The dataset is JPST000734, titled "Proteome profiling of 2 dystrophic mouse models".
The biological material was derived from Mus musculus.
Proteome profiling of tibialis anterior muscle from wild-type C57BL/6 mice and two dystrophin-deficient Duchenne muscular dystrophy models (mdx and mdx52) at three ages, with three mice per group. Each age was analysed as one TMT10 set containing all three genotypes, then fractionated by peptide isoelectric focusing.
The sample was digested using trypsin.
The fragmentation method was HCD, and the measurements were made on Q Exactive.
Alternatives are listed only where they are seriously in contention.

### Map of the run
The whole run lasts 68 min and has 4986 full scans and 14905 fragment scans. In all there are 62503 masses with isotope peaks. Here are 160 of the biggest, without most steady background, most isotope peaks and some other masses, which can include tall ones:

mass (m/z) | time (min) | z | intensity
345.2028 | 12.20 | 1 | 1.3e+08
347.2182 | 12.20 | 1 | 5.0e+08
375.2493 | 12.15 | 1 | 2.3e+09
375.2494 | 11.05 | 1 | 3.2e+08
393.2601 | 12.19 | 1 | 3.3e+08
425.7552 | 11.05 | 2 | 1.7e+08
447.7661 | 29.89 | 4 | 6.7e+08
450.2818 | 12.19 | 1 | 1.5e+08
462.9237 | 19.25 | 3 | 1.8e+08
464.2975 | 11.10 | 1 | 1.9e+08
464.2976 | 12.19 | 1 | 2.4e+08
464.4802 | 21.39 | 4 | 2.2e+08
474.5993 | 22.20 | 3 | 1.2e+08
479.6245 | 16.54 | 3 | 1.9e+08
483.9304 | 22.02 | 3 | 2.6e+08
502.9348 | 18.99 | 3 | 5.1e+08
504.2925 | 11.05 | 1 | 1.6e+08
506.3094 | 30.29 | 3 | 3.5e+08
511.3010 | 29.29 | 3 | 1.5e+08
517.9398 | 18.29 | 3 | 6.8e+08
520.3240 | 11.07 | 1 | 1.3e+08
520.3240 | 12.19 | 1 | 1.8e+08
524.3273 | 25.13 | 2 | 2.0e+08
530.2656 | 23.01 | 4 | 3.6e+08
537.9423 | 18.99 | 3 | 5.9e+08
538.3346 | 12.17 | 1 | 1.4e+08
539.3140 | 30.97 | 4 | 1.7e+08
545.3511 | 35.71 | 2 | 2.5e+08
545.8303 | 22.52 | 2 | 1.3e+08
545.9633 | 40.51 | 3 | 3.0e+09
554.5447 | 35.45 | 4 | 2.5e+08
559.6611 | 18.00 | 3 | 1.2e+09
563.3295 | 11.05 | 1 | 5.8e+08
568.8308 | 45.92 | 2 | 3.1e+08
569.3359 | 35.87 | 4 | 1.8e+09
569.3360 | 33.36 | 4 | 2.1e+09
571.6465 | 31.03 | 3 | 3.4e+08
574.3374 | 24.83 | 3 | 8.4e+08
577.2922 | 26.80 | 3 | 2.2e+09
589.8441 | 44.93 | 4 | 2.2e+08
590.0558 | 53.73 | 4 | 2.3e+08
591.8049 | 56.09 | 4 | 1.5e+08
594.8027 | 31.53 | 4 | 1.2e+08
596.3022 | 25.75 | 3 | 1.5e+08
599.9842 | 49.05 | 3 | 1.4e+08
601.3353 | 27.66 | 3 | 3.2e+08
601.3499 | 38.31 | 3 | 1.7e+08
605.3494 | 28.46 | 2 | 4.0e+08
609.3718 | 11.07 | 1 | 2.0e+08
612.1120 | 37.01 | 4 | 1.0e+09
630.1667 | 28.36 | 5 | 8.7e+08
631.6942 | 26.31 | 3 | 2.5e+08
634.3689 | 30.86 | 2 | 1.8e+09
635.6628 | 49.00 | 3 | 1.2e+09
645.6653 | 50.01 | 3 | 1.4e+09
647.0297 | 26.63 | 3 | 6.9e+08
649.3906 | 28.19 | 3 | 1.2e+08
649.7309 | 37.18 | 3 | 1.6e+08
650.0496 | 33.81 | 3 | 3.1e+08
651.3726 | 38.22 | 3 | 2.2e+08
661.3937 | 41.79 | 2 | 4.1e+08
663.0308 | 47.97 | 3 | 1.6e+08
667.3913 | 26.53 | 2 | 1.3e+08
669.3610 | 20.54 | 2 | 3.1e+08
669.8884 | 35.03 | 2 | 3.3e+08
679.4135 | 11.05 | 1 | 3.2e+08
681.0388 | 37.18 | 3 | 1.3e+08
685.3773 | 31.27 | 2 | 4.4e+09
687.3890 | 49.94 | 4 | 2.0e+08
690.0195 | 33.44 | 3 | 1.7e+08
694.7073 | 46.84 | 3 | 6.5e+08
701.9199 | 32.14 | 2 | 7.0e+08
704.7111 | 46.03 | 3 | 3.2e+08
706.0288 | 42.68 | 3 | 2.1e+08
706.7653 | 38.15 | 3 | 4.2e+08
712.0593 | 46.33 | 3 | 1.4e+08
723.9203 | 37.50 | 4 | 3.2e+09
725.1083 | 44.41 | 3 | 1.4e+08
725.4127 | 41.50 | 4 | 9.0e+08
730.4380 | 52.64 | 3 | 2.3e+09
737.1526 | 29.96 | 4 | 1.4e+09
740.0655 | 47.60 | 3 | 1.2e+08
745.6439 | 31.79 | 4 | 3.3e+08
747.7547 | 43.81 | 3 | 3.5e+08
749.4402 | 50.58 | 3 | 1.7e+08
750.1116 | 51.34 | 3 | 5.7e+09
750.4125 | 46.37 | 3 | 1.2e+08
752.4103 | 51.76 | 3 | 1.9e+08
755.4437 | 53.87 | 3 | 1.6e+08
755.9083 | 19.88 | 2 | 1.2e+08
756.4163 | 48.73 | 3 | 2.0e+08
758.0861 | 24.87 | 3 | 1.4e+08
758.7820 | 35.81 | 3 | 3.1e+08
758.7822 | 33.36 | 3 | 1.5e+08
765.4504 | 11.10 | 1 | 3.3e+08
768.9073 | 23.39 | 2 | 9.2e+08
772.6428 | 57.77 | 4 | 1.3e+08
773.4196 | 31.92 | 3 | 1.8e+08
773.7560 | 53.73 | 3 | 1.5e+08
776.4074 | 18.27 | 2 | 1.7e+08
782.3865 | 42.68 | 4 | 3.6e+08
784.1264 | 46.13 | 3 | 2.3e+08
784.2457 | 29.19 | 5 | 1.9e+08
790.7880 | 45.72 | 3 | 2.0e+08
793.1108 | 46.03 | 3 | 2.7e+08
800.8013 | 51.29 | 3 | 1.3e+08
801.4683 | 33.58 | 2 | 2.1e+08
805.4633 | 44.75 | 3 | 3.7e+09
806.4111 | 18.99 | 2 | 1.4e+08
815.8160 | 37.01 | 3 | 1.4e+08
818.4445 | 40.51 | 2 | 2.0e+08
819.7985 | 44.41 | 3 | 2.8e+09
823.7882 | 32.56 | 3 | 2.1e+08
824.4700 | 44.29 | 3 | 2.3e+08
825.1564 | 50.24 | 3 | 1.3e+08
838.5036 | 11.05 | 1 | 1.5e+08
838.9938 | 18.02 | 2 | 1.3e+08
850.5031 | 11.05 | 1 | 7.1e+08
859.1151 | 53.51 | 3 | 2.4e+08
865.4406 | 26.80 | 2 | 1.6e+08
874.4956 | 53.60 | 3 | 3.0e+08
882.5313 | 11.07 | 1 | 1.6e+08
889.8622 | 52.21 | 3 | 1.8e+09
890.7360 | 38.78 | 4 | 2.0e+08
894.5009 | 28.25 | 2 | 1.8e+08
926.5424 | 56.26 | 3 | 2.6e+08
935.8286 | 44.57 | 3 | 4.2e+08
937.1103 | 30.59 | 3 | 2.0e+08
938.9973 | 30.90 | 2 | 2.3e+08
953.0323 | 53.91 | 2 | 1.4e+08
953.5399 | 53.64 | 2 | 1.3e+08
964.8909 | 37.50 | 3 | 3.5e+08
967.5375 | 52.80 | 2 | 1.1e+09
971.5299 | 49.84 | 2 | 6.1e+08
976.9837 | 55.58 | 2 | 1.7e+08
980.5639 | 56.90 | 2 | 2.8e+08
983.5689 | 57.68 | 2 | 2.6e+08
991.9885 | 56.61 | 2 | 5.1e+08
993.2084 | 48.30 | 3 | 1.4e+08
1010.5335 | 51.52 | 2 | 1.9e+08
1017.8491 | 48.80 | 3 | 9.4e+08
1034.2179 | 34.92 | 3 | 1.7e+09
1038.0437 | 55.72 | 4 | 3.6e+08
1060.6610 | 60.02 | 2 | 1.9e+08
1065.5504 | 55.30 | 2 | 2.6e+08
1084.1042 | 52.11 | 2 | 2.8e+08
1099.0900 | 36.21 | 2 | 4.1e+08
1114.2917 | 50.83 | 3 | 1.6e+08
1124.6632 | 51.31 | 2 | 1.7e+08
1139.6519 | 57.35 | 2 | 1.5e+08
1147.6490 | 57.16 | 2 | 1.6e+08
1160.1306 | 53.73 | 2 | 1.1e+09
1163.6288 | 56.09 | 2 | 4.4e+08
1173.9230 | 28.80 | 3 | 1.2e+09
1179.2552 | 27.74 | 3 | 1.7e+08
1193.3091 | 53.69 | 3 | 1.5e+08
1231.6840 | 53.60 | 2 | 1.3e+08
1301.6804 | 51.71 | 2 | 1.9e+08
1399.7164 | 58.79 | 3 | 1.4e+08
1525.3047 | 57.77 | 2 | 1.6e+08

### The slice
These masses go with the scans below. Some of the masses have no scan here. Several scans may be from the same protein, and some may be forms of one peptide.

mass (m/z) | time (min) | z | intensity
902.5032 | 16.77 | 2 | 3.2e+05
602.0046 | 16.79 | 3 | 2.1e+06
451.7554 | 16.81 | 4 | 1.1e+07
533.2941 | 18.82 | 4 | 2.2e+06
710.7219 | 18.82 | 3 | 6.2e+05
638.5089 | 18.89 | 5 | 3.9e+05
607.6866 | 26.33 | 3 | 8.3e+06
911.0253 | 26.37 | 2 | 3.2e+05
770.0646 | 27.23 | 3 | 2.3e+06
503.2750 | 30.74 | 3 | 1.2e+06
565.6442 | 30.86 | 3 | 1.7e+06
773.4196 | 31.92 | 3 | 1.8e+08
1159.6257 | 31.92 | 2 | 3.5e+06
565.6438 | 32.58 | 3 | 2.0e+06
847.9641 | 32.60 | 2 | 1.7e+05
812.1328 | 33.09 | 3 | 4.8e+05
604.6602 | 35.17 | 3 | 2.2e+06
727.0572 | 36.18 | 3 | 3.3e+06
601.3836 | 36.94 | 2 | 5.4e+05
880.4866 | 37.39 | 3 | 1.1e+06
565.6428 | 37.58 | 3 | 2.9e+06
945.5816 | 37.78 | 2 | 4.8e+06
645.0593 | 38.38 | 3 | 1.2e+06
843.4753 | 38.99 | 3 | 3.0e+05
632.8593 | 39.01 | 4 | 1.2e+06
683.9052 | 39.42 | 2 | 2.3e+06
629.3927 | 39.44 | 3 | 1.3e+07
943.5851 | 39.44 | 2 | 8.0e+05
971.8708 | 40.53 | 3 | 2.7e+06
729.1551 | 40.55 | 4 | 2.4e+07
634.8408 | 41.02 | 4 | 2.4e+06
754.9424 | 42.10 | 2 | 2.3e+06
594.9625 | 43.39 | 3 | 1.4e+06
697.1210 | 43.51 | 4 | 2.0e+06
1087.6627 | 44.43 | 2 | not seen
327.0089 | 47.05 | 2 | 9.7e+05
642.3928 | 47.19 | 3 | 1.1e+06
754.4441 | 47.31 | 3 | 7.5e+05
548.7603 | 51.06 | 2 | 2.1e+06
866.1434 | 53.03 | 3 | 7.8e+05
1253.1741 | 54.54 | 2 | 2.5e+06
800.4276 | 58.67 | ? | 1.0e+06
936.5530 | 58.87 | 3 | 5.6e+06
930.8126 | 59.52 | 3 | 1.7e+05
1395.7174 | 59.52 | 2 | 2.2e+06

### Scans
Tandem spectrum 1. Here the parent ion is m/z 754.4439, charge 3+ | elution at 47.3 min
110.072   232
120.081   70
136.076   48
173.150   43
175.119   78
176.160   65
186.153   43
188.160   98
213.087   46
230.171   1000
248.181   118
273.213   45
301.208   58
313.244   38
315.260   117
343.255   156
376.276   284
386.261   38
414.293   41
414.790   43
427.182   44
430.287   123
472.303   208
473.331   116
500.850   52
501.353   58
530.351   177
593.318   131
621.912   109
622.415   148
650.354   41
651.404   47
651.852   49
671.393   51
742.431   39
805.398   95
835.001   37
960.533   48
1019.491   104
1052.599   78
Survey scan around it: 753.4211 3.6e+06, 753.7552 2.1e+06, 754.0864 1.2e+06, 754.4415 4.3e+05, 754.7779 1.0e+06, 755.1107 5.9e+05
Putative IDs:
1. (+229.16)-ISM(+31.99)PDVDLELK(+229.16)GPK(+229.16) [0.90]
Peak annotations:
376.276: y1
473.331: y2
530.351: y3
500.850: y5^2
621.912: y7^2
835.001: y11^2
343.255: b1
430.287: b2
593.318: b3
805.398: b5
1019.491: b7
315.260: a1
427.182: internal PDVD
230.171: cleaved tag
501.353: y5^2 M+1
622.415: y7^2 M+1

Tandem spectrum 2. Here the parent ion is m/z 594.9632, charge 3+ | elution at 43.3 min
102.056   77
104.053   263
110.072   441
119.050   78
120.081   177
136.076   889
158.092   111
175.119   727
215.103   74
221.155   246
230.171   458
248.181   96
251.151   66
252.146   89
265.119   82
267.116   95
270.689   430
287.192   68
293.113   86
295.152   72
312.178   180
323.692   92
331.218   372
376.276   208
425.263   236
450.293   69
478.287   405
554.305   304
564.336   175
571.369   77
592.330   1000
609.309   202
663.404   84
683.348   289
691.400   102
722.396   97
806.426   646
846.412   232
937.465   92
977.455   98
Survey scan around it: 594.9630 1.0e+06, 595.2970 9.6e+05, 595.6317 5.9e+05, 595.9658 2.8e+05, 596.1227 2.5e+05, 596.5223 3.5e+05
Putative IDs:
1. (+229.16)-TFNVDMYEEIHR [0.99]
Peak annotations:
175.119: y1
312.178: y2
425.263: y3
554.305: y4
683.348: y5
846.412: y6
977.455: y7
331.218: b1
478.287: b2
592.330: b3
691.400: b4
806.426: b5
937.465: b6
158.092: y1-NH3
295.152: y2-NH3
450.293: a2
564.336: a3
663.404: a4
215.103: internal VD
251.151: internal IH
265.119: internal YE-CO
293.113: internal YE
102.056: immonium E
104.053: immonium M
110.072: immonium H
120.081: immonium F
136.076: immonium Y
230.171: cleaved tag

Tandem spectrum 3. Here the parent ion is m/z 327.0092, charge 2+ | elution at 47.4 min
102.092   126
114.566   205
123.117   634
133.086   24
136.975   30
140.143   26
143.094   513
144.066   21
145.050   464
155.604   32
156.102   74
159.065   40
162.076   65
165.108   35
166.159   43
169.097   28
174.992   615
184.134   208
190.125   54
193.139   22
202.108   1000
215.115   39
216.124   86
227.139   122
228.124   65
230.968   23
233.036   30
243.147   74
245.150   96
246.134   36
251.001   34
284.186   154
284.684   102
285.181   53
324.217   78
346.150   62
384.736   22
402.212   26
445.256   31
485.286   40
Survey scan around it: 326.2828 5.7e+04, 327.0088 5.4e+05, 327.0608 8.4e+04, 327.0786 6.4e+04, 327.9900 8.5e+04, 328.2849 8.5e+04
Putative IDs: none found

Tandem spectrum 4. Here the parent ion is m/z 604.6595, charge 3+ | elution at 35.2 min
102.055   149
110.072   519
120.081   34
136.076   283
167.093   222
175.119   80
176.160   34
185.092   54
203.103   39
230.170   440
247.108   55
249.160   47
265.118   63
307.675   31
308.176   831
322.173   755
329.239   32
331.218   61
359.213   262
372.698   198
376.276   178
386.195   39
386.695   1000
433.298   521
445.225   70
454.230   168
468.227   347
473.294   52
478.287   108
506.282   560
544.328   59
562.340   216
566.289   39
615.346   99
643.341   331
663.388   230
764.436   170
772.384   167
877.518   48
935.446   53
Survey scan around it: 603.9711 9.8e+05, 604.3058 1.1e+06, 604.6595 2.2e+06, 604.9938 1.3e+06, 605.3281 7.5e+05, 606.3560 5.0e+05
Putative IDs:
1. (+229.16)-EFHEYLTTEGK(+229.16) [0.99]
Peak annotations:
376.276: y1
433.298: y2
562.340: y3
663.388: y4
764.436: y5
877.518: y6
359.213: b1
506.282: b2
643.341: b3
322.173: b3^2
772.384: b4
386.695: b4^2
935.446: b5
468.227: b5^2
544.328: y3-H2O
566.289: b7-H2O^2
331.218: a1
478.287: a2
615.346: a3
185.092: internal TT-H2O
203.103: internal TT
102.055: immonium E
110.072: immonium H
120.081: immonium F
136.076: immonium Y
230.170: cleaved tag

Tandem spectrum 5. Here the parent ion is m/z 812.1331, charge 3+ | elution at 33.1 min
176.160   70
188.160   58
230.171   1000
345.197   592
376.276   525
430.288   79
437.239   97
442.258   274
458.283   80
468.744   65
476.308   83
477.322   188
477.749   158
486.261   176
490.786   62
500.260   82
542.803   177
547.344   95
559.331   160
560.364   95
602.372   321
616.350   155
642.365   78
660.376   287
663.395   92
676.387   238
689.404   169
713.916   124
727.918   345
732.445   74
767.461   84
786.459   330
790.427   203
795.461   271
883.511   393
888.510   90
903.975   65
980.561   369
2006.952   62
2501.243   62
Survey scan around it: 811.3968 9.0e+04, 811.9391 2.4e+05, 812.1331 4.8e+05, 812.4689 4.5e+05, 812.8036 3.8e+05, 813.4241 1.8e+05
Putative IDs:
1. (+229.16)-DITTPPNK(+229.16)EPPPSPEK(+229.16) [0.99]
Peak annotations:
376.276: y1
602.372: y3
689.404: y4
786.459: y5
883.511: y6
442.258: y6^2
980.561: y7
490.786: y7^2
345.197: b1
458.283: b2
559.331: b3
660.376: b4
663.395: b8^2
727.918: b9^2
642.365: b4-H2O
430.288: a2
795.461: internal PPNK(+229.16)E
230.171: cleaved tag

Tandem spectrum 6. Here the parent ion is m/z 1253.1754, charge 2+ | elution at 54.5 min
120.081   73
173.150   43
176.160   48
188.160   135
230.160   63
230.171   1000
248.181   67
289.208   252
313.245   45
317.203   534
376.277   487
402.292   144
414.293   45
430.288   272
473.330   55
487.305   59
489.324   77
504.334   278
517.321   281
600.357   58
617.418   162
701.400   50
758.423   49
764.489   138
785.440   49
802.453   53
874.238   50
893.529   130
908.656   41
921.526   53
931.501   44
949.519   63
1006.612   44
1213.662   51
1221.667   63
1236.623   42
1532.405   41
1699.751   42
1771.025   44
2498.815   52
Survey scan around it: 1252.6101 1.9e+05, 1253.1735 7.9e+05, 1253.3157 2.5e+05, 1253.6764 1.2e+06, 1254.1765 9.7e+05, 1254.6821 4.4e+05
Putative IDs:
1. (+229.16)-SISM(+15.99)TTFTQQEIEFLQK(+229.16) [0.98]
Peak annotations:
376.277: y1
504.334: y2
617.418: y3
764.489: y4
893.529: y5
1006.612: y6
317.203: b1
430.288: b2
517.321: b3
487.305: y2-NH3
600.357: b4-CH4SO
701.400: b5-CH4SO
802.453: b6-CH4SO
949.519: b7-CH4SO
289.208: a1
402.292: a2
489.324: a3
120.081: immonium F
230.171: cleaved tag

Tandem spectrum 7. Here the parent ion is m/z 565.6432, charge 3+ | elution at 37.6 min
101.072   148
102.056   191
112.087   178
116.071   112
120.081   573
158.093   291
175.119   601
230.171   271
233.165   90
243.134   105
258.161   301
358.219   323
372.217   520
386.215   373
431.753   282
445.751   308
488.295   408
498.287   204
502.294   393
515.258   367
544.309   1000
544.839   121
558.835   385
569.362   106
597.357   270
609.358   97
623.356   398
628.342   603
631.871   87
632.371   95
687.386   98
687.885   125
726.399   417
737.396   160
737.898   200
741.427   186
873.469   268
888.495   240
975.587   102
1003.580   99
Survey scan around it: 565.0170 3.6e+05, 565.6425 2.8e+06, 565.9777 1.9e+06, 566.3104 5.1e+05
Putative IDs:
1. (+229.16)-ERVEFILEQM(+15.99)R [0.99]
Peak annotations:
175.119: y1
258.161: b2^2
372.217: b4^2
445.751: b5^2
1003.580: b6
502.294: b6^2
558.835: b7^2
623.356: b8^2
687.386: b9^2
158.093: y1-NH3
386.215: y3-CH4SO
515.258: y4-CH4SO
628.342: y5-CH4SO
741.427: y6-CH4SO
888.495: y7-CH4SO
498.287: b2-NH3
597.357: b3-NH3
726.399: b4-NH3
873.469: b5-NH3
975.587: a6
544.309: parent-CH4SO^3
243.134: internal LE
101.072: immonium Q
102.056: immonium E
112.087: immonium R-NH3
120.081: immonium F
230.171: cleaved tag
687.885: b9^2 M+1

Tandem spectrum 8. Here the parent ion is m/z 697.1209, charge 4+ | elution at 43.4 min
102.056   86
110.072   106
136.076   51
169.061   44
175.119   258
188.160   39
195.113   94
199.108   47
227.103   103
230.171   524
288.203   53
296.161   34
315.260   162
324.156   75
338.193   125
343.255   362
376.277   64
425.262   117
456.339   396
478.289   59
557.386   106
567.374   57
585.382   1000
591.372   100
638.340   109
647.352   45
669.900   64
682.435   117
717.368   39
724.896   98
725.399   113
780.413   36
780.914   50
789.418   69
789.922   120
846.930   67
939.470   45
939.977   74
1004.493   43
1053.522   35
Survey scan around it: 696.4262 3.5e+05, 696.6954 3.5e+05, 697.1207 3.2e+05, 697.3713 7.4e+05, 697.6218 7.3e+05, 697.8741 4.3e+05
Putative IDs:
1. (+229.16)-ILEPPEGQDEGVW(+31.99)K(+229.16)YEHLR [0.85]
2. something unlisted [0.15]
Peak annotations:
175.119: y1
288.203: y2
425.262: y3
717.368: y5
724.896: y9^2
789.418: y10^2
846.930: y11^2
939.470: y13^2
343.255: b1
456.339: b2
585.382: b3
682.435: b4
638.340: y7-NH3^2
780.413: y10-H2O^2
567.374: b3-H2O
315.260: a1
557.386: a3
195.113: internal PP
199.108: internal EP-CO
227.103: internal EP
324.156: internal EPP
102.056: immonium E
110.072: immonium H
136.076: immonium Y
230.171: cleaved tag
725.399: y9^2 M+1
780.914: y10-H2O^2 M+1
789.922: y10^2 M+1
939.977: y13^2 M+1

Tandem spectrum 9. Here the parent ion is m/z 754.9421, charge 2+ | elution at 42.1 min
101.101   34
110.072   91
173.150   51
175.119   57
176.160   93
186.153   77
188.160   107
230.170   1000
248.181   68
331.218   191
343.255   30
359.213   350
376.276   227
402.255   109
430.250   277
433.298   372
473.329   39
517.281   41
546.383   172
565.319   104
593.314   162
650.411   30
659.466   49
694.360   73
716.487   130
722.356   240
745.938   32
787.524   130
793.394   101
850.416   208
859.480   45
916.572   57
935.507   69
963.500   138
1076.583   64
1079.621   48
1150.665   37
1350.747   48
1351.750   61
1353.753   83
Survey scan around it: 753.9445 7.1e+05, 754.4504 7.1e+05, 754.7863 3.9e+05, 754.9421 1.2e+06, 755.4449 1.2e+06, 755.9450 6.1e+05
Putative IDs:
1. (+229.16)-EAYEAGLIGK(+229.16) [0.99]
Peak annotations:
376.276: y1
433.298: y2
546.383: y3
659.466: y4
716.487: y5
787.524: y6
916.572: y7
1079.621: y8
1150.665: y9
359.213: b1
430.250: b2
593.314: b3
722.356: b4
793.394: b5
850.416: b6
963.500: b7
1076.583: b8
331.218: a1
402.255: a2
565.319: a3
694.360: a4
935.507: a7
745.938: parent-H2O^2
230.170: cleaved tag

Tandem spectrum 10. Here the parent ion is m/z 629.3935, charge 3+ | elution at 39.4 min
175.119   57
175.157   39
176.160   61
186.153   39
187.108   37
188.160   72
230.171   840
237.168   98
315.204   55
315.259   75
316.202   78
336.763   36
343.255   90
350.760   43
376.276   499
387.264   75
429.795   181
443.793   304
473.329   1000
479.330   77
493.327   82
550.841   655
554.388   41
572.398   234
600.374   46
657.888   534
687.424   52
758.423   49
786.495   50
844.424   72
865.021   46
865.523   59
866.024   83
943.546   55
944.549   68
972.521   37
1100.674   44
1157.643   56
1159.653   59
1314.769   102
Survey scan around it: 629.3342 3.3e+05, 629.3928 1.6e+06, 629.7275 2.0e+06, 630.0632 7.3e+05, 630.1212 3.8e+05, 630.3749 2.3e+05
Putative IDs:
1. (+229.16)-IK(+229.16)GEVDVDVPK(+229.16) [0.99]
Peak annotations:
376.276: y1
473.329: y2
237.168: y2^2
572.398: y3
687.424: y4
786.495: y5
343.255: b1
350.760: b2^2
443.793: b4^2
493.327: b5^2
1100.674: b6
550.841: b6^2
600.374: b7^2
1314.769: b8
657.888: b8^2
554.388: y3-H2O
315.259: a1
230.171: cleaved tag

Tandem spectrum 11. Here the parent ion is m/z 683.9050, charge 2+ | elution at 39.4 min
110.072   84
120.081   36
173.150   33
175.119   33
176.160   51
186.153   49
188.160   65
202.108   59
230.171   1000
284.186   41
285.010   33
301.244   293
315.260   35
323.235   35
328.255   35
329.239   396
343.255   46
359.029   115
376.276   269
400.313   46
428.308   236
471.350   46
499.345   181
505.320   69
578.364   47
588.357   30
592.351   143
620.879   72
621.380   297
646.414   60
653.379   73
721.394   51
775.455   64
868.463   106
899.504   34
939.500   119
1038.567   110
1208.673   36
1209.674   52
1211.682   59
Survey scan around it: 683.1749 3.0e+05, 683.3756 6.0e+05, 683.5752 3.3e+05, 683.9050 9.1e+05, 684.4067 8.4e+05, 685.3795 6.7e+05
Putative IDs:
1. (+229.16)-VVAFESEK(+229.16) [0.99]
Peak annotations:
376.276: y1
505.320: y2
592.351: y3
721.394: y4
868.463: y5
939.500: y6
1038.567: y7
329.239: b1
428.308: b2
499.345: b3
646.414: b4
775.455: b5
301.244: a1
400.313: a2
471.350: a3
120.081: immonium F
230.171: cleaved tag

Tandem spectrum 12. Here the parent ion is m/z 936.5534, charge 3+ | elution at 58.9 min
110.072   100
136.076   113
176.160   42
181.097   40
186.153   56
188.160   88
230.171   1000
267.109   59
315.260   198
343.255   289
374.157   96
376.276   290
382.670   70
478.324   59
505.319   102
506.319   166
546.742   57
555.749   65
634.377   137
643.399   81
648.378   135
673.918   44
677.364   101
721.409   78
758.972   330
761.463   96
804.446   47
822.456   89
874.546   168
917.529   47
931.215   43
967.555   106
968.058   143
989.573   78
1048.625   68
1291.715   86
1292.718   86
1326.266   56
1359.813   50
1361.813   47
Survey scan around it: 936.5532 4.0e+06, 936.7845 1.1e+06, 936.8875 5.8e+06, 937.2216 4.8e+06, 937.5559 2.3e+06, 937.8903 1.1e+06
Putative IDs:
1. (+229.16)-LYQSTLLQDGLK(+229.16)DLLE(+14.02)EK(+229.16) [0.85]
2. something unlisted [0.15]
Peak annotations:
376.276: y1
505.319: y2
648.378: y3
761.463: y4
874.546: y5
989.573: y6
673.918: y7^2
758.972: y9^2
343.255: b1
506.319: b2
634.377: b3
721.409: b4
822.456: b5
1048.625: b7
1291.715: b9
967.555: b13^2
804.446: b5-H2O
917.529: b6-H2O
315.260: a1
478.324: a2
643.399: internal DGLK(+229.16)
136.076: immonium Y
230.171: cleaved tag
968.058: b13^2 M+1
1292.718: b9 M+1

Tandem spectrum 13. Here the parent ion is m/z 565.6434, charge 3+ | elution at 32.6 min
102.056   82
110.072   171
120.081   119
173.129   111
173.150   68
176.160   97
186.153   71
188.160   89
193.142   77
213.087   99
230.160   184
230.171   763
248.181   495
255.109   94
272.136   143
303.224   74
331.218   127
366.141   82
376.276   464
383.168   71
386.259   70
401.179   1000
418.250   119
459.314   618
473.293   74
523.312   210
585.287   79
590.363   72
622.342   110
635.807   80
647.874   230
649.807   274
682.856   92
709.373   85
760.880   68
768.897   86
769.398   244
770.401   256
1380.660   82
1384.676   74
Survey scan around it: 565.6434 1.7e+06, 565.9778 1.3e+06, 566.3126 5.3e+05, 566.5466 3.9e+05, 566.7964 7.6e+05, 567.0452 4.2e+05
Putative IDs:
1. (+229.16)-TSFGSLK(+229.16)DED(-18.01)R [0.85]
2. something unlisted [0.15]
Peak annotations:
272.136: y2
401.179: y3
682.856: y10^2
331.218: b1
418.250: b2
622.342: b4
709.373: b5
590.363: b7^2
647.874: b8^2
255.109: y2-NH3
383.168: y3-H2O
303.224: a1
102.056: immonium E
120.081: immonium F
230.171: cleaved tag

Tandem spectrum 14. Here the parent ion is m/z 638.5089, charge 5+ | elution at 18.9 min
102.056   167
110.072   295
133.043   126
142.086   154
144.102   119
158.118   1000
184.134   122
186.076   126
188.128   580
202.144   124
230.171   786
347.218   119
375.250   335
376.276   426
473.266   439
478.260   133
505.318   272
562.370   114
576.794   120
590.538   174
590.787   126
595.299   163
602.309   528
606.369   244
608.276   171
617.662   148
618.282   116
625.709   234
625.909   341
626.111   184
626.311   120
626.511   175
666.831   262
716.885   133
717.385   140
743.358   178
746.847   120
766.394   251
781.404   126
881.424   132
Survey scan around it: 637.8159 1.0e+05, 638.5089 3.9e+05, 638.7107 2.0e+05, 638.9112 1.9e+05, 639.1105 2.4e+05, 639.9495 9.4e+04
Putative IDs:
1. (+229.16)-M(+15.99)C(+57.02)K(+229.16)DE(+14.02)DEC(+57.02)AEGK(+229.16)HDC(+57.02)TEK(+229.16) [0.30]
2. (+229.16)-M(+15.99)C(+57.02)K(+229.16)D(+14.02)EDEC(+57.02)AEGK(+229.16)HDC(+57.02)TEK(+229.16) [0.05]
3. something unlisted [0.65]
Too few site-determining ions to place the modification firmly.
Peak annotations for the first candidate:
376.276: y1
505.318: y2
606.369: y3
766.394: y4
881.424: y5
716.885: y8^2
478.260: y8^3
781.404: y9^2
576.794: b5^2
625.709: parent-CH4SO^5
102.056: immonium E
110.072: immonium H
133.043: immonium C(cam)
230.171: cleaved tag
625.909: parent-CH4SO^5 M+1
626.111: parent-CH4SO^5 M+2
626.311: parent-CH4SO^5 M+3
717.385: y8^2 M+1

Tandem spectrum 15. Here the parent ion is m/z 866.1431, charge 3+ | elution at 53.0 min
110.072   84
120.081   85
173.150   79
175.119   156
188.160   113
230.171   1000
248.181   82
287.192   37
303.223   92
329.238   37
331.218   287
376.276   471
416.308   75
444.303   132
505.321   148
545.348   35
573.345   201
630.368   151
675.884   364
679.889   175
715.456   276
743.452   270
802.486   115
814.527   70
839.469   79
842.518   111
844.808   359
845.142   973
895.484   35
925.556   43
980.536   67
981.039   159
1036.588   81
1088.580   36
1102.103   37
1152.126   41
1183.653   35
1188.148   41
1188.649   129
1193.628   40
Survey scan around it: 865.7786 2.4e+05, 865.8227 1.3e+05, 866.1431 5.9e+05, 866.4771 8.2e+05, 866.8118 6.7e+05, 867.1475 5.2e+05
Putative IDs:
1. (+229.16)-TIEGIVM(+15.99)AADSARSFSPLEK(+229.16) [0.99]
Peak annotations:
376.276: y1
505.321: y2
715.456: y4
802.486: y5
1036.588: y7
675.884: y10^2
331.218: b1
444.303: b2
573.345: b3
630.368: b4
743.452: b5
842.518: b6
925.556: b7-CH4SO
303.223: a1
416.308: a2
545.348: a3
814.527: a6
844.808: parent-CH4SO^3
120.081: immonium F
230.171: cleaved tag
845.142: parent-CH4SO^3 M+1

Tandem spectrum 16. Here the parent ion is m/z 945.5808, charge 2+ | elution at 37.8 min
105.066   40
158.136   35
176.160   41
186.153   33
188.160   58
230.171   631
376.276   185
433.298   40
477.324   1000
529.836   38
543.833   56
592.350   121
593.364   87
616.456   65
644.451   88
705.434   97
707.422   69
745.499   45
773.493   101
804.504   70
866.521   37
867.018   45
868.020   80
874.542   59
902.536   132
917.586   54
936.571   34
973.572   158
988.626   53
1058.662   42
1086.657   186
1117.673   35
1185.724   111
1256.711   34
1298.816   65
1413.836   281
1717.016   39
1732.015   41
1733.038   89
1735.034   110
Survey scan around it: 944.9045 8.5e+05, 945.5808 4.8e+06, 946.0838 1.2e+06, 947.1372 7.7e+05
Putative IDs:
1. (+229.16)-GK(+229.16)EEALVLDTK(+229.16) [0.99]
Peak annotations:
376.276: y1
477.324: y2
592.350: y3
705.434: y4
804.504: y5
917.586: y6
988.626: y7
1117.673: y8
644.451: b2
773.493: b3
902.536: b4
973.572: b5
1086.657: b6
543.833: b6^2
1185.724: b7
593.364: b7^2
1298.816: b8
1413.836: b9
707.422: b9^2
616.456: a2
745.499: a3
874.542: a4
1058.662: a6
936.571: parent-H2O^2
230.171: cleaved tag

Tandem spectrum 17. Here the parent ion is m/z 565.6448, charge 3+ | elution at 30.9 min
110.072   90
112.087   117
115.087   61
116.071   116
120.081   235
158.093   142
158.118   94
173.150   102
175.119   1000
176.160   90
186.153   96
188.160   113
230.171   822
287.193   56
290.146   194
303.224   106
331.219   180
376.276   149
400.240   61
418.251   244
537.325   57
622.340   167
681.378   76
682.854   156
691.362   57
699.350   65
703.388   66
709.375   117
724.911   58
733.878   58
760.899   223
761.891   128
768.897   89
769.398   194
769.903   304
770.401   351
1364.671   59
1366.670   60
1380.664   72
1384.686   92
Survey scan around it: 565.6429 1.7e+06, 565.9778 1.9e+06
Same precursor as scan 13, but 2 min earlier. A modification may sit on another residue here, which would move the fragments between the two sites. Recurring here: that scan's b1, b2, b4, b5 and y10^2.
Putative IDs:
1. (+229.16)-TSFGSLK(+229.16)D(-18.01)EDR [0.75]
2. (+229.16)-TSFGSLK(+229.16)DE(-18.01)DR [0.10]
3. something unlisted [0.15]
Too few site-determining ions to place the modification firmly.
Peak annotations for the first candidate:
175.119: y1
290.146: y2
682.854: y10^2
331.219: b1
418.251: b2
622.340: b4
709.375: b5
703.388: b9^2
760.899: b10^2
158.093: y1-NH3
400.240: b2-H2O
691.362: b5-H2O
303.224: a1
537.325: a3
681.378: a5
699.350: internal K(+229.16)D(-18.01)ED
112.087: immonium R-NH3
120.081: immonium F
230.171: cleaved tag

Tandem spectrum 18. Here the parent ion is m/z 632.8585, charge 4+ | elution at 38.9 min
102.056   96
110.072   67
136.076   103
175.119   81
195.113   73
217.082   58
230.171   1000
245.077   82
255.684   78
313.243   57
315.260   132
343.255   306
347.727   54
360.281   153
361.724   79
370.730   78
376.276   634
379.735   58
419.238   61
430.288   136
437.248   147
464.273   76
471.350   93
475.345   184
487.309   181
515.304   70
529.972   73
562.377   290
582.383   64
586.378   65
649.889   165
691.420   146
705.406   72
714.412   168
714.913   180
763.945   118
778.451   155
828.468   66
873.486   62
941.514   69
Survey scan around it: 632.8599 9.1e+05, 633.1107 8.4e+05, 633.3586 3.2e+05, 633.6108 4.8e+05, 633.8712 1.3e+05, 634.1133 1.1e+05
Putative IDs:
1. LK(+229.16)GTEDEVEK(+229.16)YSESVK(+229.16) [0.99]
Peak annotations:
376.276: y1
475.345: y2
562.377: y3
691.420: y4
778.451: y5
941.514: y6
649.889: y7^2
714.412: y8^2
763.945: y9^2
828.468: y10^2
471.350: b2
379.735: b5^2
873.486: b6
437.248: b6^2
529.972: b10^3
705.406: y8-H2O^2
255.684: b3-H2O^2
370.730: b5-H2O^2
217.082: internal SE
245.077: internal ED
487.309: internal EK(+229.16)
586.378: internal VEK(+229.16)
102.056: immonium E
136.076: immonium Y
230.171: cleaved tag
714.913: y8^2 M+1

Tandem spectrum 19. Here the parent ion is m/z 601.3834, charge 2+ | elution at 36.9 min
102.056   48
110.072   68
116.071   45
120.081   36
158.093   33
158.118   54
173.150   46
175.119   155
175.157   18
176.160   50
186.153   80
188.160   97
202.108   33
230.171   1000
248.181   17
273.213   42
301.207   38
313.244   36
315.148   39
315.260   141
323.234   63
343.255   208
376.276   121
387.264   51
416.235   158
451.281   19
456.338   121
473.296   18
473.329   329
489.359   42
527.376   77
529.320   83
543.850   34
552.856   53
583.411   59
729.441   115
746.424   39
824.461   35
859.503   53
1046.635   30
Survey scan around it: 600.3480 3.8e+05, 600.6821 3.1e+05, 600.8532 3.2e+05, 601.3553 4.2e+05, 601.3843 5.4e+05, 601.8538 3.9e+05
Putative IDs:
1. (+229.16)-LIASDPK(+229.16) [0.95]
Peak annotations:
376.276: y1
473.329: y2
746.424: y5
859.503: y6
343.255: b1
456.338: b2
527.376: b3
729.441: b5
315.260: a1
230.171: cleaved tag

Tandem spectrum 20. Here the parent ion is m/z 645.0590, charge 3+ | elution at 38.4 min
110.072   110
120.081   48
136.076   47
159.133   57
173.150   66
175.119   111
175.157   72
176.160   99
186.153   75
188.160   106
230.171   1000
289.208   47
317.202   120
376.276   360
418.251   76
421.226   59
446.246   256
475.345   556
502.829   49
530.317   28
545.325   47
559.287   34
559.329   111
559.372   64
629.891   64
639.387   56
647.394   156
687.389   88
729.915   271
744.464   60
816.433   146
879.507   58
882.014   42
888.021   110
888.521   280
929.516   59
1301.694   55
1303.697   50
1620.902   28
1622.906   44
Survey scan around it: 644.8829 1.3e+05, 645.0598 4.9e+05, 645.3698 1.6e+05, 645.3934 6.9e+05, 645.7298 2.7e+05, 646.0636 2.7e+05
Putative IDs:
1. (+229.16)-SEIQELK(+229.16)GDVK(+229.16) [0.99]
Peak annotations:
376.276: y1
475.345: y2
647.394: y4
502.829: y5^2
559.372: y6^2
744.464: y9^2
317.202: b1
446.246: b2
559.329: b3
687.389: b4
816.433: b5
929.516: b6
729.915: b9^2
289.208: a1
418.251: a2
639.387: parent-NH3^3
530.317: internal K(+229.16)GD
230.171: cleaved tag

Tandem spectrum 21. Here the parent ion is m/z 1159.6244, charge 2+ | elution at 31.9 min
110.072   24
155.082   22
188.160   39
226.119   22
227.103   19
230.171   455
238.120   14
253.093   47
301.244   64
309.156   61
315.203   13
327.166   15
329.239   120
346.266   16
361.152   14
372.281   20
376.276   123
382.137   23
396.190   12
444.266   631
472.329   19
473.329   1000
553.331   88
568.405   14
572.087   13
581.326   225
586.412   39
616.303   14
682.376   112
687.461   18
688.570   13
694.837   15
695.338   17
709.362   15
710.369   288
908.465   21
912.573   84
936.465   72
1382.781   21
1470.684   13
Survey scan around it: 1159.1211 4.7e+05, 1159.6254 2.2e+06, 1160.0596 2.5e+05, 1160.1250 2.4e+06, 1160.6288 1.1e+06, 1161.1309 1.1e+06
Putative IDs:
1. (+229.16)-VN(+0.98)HEPEPASGASPGATIPK(+229.16) [0.99]
Peak annotations:
376.276: y1
473.329: y2
586.412: y3
687.461: y4
912.573: y7
1382.781: y13
329.239: b1
444.266: b2
581.326: b3
710.369: b4
936.465: b6
568.405: y3-H2O
694.837: b12-H2O^2
301.244: a1
553.331: a3
682.376: a4
908.465: a6
155.082: internal PG
226.119: internal PGA
227.103: internal EP
253.093: internal N(+0.98)H
327.166: internal PGAT
382.137: internal N(+0.98)HE
110.072: immonium H
230.171: cleaved tag
695.338: b12-H2O^2 M+1

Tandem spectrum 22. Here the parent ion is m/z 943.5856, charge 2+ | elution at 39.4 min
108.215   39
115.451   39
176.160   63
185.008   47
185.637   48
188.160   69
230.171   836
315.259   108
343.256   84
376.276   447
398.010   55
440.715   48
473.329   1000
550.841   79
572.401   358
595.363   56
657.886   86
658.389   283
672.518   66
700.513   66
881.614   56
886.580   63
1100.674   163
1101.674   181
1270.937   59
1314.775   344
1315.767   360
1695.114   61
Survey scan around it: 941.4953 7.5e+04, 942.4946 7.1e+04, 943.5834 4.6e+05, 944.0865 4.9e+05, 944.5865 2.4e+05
The same neutral mass as scan 10, at another charge and at about the same time. Recurring here: that scan's b1, b6, b6^2, b8, b8^2, y1, y2 and y3.
Putative IDs:
1. (+229.16)-IK(+229.16)GEVDVDVPK(+229.16) [0.99]
Peak annotations:
376.276: y1
473.329: y2
572.401: y3
343.256: b1
700.513: b2
886.580: b4
1100.674: b6
550.841: b6^2
1314.775: b8
657.886: b8^2
315.259: a1
672.518: a2
230.171: cleaved tag
1101.674: b6 M+1
1315.767: b8 M+1

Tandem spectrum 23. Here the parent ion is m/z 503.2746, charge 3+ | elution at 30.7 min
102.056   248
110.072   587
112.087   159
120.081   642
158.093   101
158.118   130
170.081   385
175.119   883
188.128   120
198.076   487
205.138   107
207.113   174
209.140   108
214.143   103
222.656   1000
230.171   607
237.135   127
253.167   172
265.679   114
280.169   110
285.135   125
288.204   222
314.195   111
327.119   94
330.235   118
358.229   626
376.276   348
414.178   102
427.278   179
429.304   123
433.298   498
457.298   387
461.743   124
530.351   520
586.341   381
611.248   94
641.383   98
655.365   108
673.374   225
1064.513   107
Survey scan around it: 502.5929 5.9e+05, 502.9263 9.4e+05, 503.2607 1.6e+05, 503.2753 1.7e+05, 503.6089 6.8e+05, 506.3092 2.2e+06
Putative IDs:
1. (+229.16)-QVESFEDLRR [0.99]
Peak annotations:
175.119: y1
222.656: y3^2
280.169: y4^2
461.743: y7^2
358.229: b1
457.298: b2
586.341: b3
673.374: b4
1064.513: b7
158.093: y1-NH3
314.195: y2-NH3
427.278: y3-NH3
214.143: y3-NH3^2
655.365: b4-H2O
330.235: a1
429.304: a2
102.056: immonium E
112.087: immonium R-NH3
120.081: immonium F
230.171: cleaved tag

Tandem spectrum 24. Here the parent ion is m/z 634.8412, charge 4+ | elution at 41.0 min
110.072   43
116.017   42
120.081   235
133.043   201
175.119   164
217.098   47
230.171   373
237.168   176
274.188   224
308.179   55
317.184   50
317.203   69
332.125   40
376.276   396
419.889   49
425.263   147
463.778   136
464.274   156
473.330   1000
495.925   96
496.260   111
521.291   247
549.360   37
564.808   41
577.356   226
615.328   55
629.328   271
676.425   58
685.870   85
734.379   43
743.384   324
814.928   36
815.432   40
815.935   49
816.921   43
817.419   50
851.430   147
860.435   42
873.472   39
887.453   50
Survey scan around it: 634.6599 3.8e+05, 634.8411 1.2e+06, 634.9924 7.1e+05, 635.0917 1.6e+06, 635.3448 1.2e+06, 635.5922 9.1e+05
Putative IDs:
1. (+229.16)-SHK(+229.16)DDSELDFSALC(+57.02)PK(+229.16) [0.99]
Peak annotations:
376.276: y1
473.330: y2
237.168: y2^2
317.184: y3^2
317.203: b1
463.778: b4^2
521.291: b5^2
564.808: b6^2
629.328: b7^2
419.889: b7^3
685.870: b8^2
743.384: b9^2
495.925: b9^3
816.921: b10^2
860.435: b11^2
734.379: b9-H2O^2
851.430: b11-H2O^2
110.072: immonium H
120.081: immonium F
133.043: immonium C(cam)
230.171: cleaved tag
496.260: b9^3 M+1
817.419: b10^2 M+1

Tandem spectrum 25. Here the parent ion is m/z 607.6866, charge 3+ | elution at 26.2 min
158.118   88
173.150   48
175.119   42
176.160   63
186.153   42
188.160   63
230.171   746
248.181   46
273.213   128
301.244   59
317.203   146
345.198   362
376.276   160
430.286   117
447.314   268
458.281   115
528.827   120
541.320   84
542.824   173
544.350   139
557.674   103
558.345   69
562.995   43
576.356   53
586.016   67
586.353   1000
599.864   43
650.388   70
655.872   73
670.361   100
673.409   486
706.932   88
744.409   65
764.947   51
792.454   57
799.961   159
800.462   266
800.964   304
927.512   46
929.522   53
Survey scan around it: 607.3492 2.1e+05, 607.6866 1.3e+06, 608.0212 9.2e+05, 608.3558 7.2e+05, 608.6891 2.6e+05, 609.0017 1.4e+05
Putative IDs:
1. (+229.16)-DLM(+15.99)EGK(+229.16)PEAK(+229.16) [0.99]
Peak annotations:
376.276: y1
447.314: y2
576.356: y3
673.409: y4
544.350: y6^2
345.198: b1
458.281: b2
558.345: y3-H2O
599.864: y7-H2O^2
541.320: b3-CH4SO
670.361: b4-CH4SO
317.203: a1
430.286: a2
586.353: parent-CH4SO^3
230.171: cleaved tag

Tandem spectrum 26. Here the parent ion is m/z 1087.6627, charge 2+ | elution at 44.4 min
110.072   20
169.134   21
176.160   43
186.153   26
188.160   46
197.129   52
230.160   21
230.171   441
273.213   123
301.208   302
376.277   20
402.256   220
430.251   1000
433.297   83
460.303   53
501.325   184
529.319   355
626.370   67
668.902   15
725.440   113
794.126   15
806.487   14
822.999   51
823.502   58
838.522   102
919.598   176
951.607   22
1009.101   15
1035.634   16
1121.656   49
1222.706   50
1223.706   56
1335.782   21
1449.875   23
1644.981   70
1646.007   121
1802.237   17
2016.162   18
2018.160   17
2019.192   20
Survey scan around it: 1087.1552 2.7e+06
Putative IDs:
1. (+229.16)-AEVPVLLTSDK(+229.16)EGK(+229.16) selected as M+1 [0.99]
Peak annotations:
376.277: y1
433.297: y2
919.598: y4
1121.656: y6
1222.706: y7
1335.782: y8
1644.981: y11
822.999: y11^2
301.208: b1
430.251: b2
529.319: b3
626.370: b4
725.440: b5
838.522: b6
951.607: b7
806.487: b11^2
273.213: a1
402.256: a2
501.325: a3
169.134: internal VP-CO
197.129: internal VP
230.171: cleaved tag
823.502: y11^2 M+1
1223.706: y7 M+1

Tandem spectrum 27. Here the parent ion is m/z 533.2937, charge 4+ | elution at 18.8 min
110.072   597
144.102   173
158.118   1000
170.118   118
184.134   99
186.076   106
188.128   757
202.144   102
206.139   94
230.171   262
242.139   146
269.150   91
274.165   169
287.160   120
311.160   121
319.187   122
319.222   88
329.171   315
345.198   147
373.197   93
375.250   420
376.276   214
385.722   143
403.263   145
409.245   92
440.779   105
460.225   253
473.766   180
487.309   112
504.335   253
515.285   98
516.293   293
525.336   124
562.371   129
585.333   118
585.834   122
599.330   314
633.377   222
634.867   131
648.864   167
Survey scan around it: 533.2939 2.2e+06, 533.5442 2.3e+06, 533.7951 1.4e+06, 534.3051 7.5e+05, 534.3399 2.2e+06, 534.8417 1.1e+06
Putative IDs:
1. (+229.16)-DDK(+229.16)EM(+15.99)PAVHEQK(+229.16) [0.99]
Peak annotations:
376.276: y1
504.335: y2
633.377: y3
385.722: y4^2
329.171: y9^4
345.198: b1
460.225: b2
409.245: b3^2
473.766: b4^2
487.309: y2-NH3
110.072: immonium H
230.171: cleaved tag

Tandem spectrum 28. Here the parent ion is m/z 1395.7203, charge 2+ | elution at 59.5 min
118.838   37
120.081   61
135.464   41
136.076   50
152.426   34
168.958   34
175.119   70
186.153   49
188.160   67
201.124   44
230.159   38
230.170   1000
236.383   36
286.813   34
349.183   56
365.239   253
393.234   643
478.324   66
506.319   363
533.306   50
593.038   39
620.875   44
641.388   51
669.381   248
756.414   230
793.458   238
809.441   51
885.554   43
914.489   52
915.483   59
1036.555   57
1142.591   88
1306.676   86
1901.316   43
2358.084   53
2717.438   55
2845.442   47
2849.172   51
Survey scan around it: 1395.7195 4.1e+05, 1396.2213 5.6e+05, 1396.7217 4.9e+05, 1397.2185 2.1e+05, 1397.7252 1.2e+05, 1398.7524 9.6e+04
Putative IDs:
1. (+229.16)-YLYSASIDLNDGNVQDIFALSSR [0.99]
Peak annotations:
175.119: y1
349.183: y3
533.306: y5
793.458: y7
1306.676: y12
393.234: b1
506.319: b2
669.381: b3
756.414: b4
914.489: b6
1142.591: b8
809.441: b5-H2O
365.239: a1
478.324: a2
641.388: a3
201.124: internal SI
120.081: immonium F
136.076: immonium Y
230.170: cleaved tag

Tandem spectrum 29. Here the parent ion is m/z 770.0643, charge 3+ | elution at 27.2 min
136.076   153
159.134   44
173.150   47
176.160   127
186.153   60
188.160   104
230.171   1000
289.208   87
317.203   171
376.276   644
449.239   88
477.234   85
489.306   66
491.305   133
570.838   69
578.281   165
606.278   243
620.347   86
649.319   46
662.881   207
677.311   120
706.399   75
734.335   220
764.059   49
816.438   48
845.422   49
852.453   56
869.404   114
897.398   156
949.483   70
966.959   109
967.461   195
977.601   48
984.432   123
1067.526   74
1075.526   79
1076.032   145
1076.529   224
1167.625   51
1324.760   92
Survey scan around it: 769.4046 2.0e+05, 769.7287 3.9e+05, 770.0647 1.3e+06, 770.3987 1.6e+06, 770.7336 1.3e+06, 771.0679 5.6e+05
Putative IDs:
1. (+229.16)-SC(+57.02)EAGYSPSYK(+229.16)EDK(+229.16) [0.99]
Peak annotations:
376.276: y1
491.305: y2
620.347: y3
977.601: y4
489.306: y4^2
570.838: y5^2
1324.760: y7
662.881: y7^2
706.399: y8^2
816.438: y10^2
317.203: b1
477.234: b2
606.278: b3
677.311: b4
734.335: b5
897.398: b6
984.432: b7
966.959: b13^2
289.208: a1
449.239: a2
578.281: a3
649.319: a4
869.404: a6
764.059: parent-H2O^3
949.483: internal PSYK(+229.16)ED
136.076: immonium Y
230.171: cleaved tag
967.461: b13^2 M+1

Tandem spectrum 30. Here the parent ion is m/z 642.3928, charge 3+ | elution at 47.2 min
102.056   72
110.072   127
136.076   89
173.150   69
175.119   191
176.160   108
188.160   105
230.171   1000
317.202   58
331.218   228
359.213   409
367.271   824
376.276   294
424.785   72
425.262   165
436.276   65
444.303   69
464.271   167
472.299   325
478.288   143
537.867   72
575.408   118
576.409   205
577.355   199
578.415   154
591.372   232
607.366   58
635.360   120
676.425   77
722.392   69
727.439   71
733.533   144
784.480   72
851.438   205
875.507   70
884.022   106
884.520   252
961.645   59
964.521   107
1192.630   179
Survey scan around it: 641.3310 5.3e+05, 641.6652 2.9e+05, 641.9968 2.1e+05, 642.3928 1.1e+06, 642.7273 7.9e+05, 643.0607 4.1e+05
Putative IDs:
1. (+229.16)-ELYSEILDK(+229.16)K(+229.16) [0.99]
Peak annotations:
376.276: y1
733.533: y2
367.271: y2^2
424.785: y3^2
961.645: y4
537.867: y5^2
727.439: y8^2
359.213: b1
472.299: b2
635.360: b3
722.392: b4
851.438: b5
964.521: b6
1192.630: b8
331.218: a1
444.303: a2
607.366: a3
102.056: immonium E
136.076: immonium Y
230.171: cleaved tag

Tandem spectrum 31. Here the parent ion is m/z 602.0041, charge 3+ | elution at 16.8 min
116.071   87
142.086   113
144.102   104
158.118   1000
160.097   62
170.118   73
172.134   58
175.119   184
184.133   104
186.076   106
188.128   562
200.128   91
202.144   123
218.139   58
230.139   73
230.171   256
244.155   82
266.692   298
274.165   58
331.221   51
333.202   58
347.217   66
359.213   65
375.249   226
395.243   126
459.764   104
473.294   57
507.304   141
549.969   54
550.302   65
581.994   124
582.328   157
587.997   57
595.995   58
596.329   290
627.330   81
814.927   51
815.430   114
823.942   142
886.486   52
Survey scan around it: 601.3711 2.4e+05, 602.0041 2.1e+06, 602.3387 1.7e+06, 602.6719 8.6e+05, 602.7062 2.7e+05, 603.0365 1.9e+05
Putative IDs:
1. (+229.16)-ERELEEQEK(+229.16)R [0.98]
Peak annotations:
175.119: y1
266.692: y2^2
395.243: y4^2
459.764: y5^2
359.213: b1
886.486: b5
627.330: b3-NH3
331.221: a1
595.995: parent-H2O^3
596.329: parent-NH3^3
230.171: cleaved tag

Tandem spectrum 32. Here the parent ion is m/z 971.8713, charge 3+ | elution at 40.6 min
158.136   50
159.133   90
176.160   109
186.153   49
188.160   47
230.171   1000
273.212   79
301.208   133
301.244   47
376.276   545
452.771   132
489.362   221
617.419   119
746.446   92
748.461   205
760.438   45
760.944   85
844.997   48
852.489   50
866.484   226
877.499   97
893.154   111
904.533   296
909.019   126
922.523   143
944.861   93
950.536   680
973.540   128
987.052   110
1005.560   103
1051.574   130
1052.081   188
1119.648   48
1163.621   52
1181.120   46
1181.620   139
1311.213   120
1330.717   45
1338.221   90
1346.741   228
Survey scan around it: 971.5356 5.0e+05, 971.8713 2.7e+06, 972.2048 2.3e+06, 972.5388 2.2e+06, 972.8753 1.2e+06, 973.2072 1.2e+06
Putative IDs:
1. (+229.16)-AMK(+229.16)DEEK(+229.16)M(+15.99)ELQEMQLK(+229.16) [0.99]
Peak annotations:
376.276: y1
489.362: y2
617.419: y3
748.461: y4
877.499: y5
1005.560: y6
301.208: b1
904.533: b4
452.771: b4^2
760.438: b7^2
1330.717: y9-CH4SO
273.212: a1
950.536: parent-CH4SO^3
230.171: cleaved tag

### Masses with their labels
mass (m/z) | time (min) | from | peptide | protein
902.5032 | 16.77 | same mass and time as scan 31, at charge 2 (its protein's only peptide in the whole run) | (+229.16)-ERELEEQEK(+229.16)R | Usp47 (rests on one peptide)
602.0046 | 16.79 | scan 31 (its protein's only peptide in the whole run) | (+229.16)-ERELEEQEK(+229.16)R | Usp47 (rests on one peptide)
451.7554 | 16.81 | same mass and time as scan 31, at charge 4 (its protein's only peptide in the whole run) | (+229.16)-ERELEEQEK(+229.16)R | Usp47 (rests on one peptide)
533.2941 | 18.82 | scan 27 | (+229.16)-DDK(+229.16)EM(+15.99)PAVHEQK(+229.16) | Trdn
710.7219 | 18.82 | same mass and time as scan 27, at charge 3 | (+229.16)-DDK(+229.16)EM(+15.99)PAVHEQK(+229.16) | Trdn
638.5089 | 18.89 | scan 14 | (+229.16)-M(+15.99)C(+57.02)K(+229.16)DE(+14.02)DEC(+57.02)AEGK(+229.16)HDC(+57.02)TEK(+229.16) (only a guess) | Fbn1, if the peptide is right
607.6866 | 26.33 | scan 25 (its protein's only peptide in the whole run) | (+229.16)-DLM(+15.99)EGK(+229.16)PEAK(+229.16) | Cox19 (rests on one peptide)
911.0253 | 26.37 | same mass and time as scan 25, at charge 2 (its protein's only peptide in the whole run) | (+229.16)-DLM(+15.99)EGK(+229.16)PEAK(+229.16) | Cox19 (rests on one peptide)
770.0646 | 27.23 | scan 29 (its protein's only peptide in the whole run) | (+229.16)-SC(+57.02)EAGYSPSYK(+229.16)EDK(+229.16) | Ctsb (rests on one peptide)
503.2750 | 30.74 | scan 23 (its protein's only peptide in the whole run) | (+229.16)-QVESFEDLRR | Thoc2 (rests on one peptide)
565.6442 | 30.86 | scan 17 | (+229.16)-TSFGSLK(+229.16)D(-18.01)EDR (site uncertain) | Ndufv1
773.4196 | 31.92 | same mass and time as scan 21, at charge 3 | (+229.16)-VN(+0.98)HEPEPASGASPGATIPK(+229.16) | Bin1
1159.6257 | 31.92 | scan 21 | (+229.16)-VN(+0.98)HEPEPASGASPGATIPK(+229.16) | Bin1
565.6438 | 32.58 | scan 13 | (+229.16)-TSFGSLK(+229.16)DED(-18.01)R | Ndufv1
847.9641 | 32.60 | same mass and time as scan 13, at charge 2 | (+229.16)-TSFGSLK(+229.16)DED(-18.01)R | Ndufv1
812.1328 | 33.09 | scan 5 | (+229.16)-DITTPPNK(+229.16)EPPPSPEK(+229.16) | Map4
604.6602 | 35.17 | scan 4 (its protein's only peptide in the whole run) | (+229.16)-EFHEYLTTEGK(+229.16) | Trit1 (rests on one peptide)
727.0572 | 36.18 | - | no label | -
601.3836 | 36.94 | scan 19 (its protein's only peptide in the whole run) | (+229.16)-LIASDPK(+229.16) | Itgae (rests on one peptide)
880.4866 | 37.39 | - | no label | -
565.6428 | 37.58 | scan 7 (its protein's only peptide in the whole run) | (+229.16)-ERVEFILEQM(+15.99)R | Psmd12 (rests on one peptide)
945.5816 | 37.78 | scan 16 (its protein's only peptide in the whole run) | (+229.16)-GK(+229.16)EEALVLDTK(+229.16) | Unc45b (rests on one peptide)
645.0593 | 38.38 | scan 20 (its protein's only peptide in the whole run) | (+229.16)-SEIQELK(+229.16)GDVK(+229.16) | Xirp1 (rests on one peptide)
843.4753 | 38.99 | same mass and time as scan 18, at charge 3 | LK(+229.16)GTEDEVEK(+229.16)YSESVK(+229.16) | Tpm2
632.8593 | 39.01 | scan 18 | LK(+229.16)GTEDEVEK(+229.16)YSESVK(+229.16) | Tpm2
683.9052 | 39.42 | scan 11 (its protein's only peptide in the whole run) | (+229.16)-VVAFESEK(+229.16) | Tfb2m (rests on one peptide)
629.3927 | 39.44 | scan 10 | (+229.16)-IK(+229.16)GEVDVDVPK(+229.16) | Ahnak
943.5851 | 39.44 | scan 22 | (+229.16)-IK(+229.16)GEVDVDVPK(+229.16) | Ahnak
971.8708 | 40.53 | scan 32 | (+229.16)-AMK(+229.16)DEEK(+229.16)M(+15.99)ELQEMQLK(+229.16) | Tpm2
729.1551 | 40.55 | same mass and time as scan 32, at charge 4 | (+229.16)-AMK(+229.16)DEEK(+229.16)M(+15.99)ELQEMQLK(+229.16) | Tpm2
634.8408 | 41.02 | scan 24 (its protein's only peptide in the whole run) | (+229.16)-SHK(+229.16)DDSELDFSALC(+57.02)PK(+229.16) | Retreg1 (rests on one peptide)
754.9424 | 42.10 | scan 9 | (+229.16)-EAYEAGLIGK(+229.16) | Ndufv1
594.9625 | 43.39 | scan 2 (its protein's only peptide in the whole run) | (+229.16)-TFNVDMYEEIHR | Gps1 (rests on one peptide)
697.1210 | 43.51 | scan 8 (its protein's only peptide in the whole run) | (+229.16)-ILEPPEGQDEGVW(+31.99)K(+229.16)YEHLR | Mob4 (rests on one peptide)
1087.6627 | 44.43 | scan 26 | (+229.16)-AEVPVLLTSDK(+229.16)EGK(+229.16) selected as M+1 | Map4
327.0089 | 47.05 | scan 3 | no label | -
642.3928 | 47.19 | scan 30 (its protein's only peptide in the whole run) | (+229.16)-ELYSEILDK(+229.16)K(+229.16) | Mrpl28 (rests on one peptide)
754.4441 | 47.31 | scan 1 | (+229.16)-ISM(+31.99)PDVDLELK(+229.16)GPK(+229.16) | Ahnak
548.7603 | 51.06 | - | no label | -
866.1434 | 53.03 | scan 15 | (+229.16)-TIEGIVM(+15.99)AADSARSFSPLEK(+229.16) | Srl
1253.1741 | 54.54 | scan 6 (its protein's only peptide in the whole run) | (+229.16)-SISM(+15.99)TTFTQQEIEFLQK(+229.16) | Agfg1 (rests on one peptide)
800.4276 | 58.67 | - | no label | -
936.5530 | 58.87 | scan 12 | (+229.16)-LYQSTLLQDGLK(+229.16)DLLE(+14.02)EK(+229.16) | Klhl41
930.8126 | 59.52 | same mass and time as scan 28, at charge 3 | (+229.16)-YLYSASIDLNDGNVQDIFALSSR | Klhl41
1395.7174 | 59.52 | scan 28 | (+229.16)-YLYSASIDLNDGNVQDIFALSSR | Klhl41

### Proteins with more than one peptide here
- Scans 1, 10 and 22: 2 peptides of AHNAK nucleoprotein (Ahnak, E9Q616). These scans cover residues 2384-2394 and 4627-4640 of its 5656 residues.
- Scans 5 and 26: 2 peptides of Microtubule-associated protein (Map4, A0A0G2JFH2). These scans cover residues 413-426 and 1116-1131 of its 1441 residues.
- Scans 9, 13 and 17: 2 peptides of NADH dehydrogenase [ubiquinone] flavoprotein 1, mitochondrial (Ndufv1, Q91YT0). These scans cover residues 30-40 and 175-184 of its 464 residues.
- Scans 12 and 28: 2 peptides of Kelch-like protein 41 (Klhl41, A2AUC9). These scans cover residues 13-30 and 90-112 of its 606 residues.
- Scans 18 and 32: 2 peptides of Tropomyosin beta chain (Tpm2, P58774). These scans cover residues 50-65 and 134-149 of its 284 residues.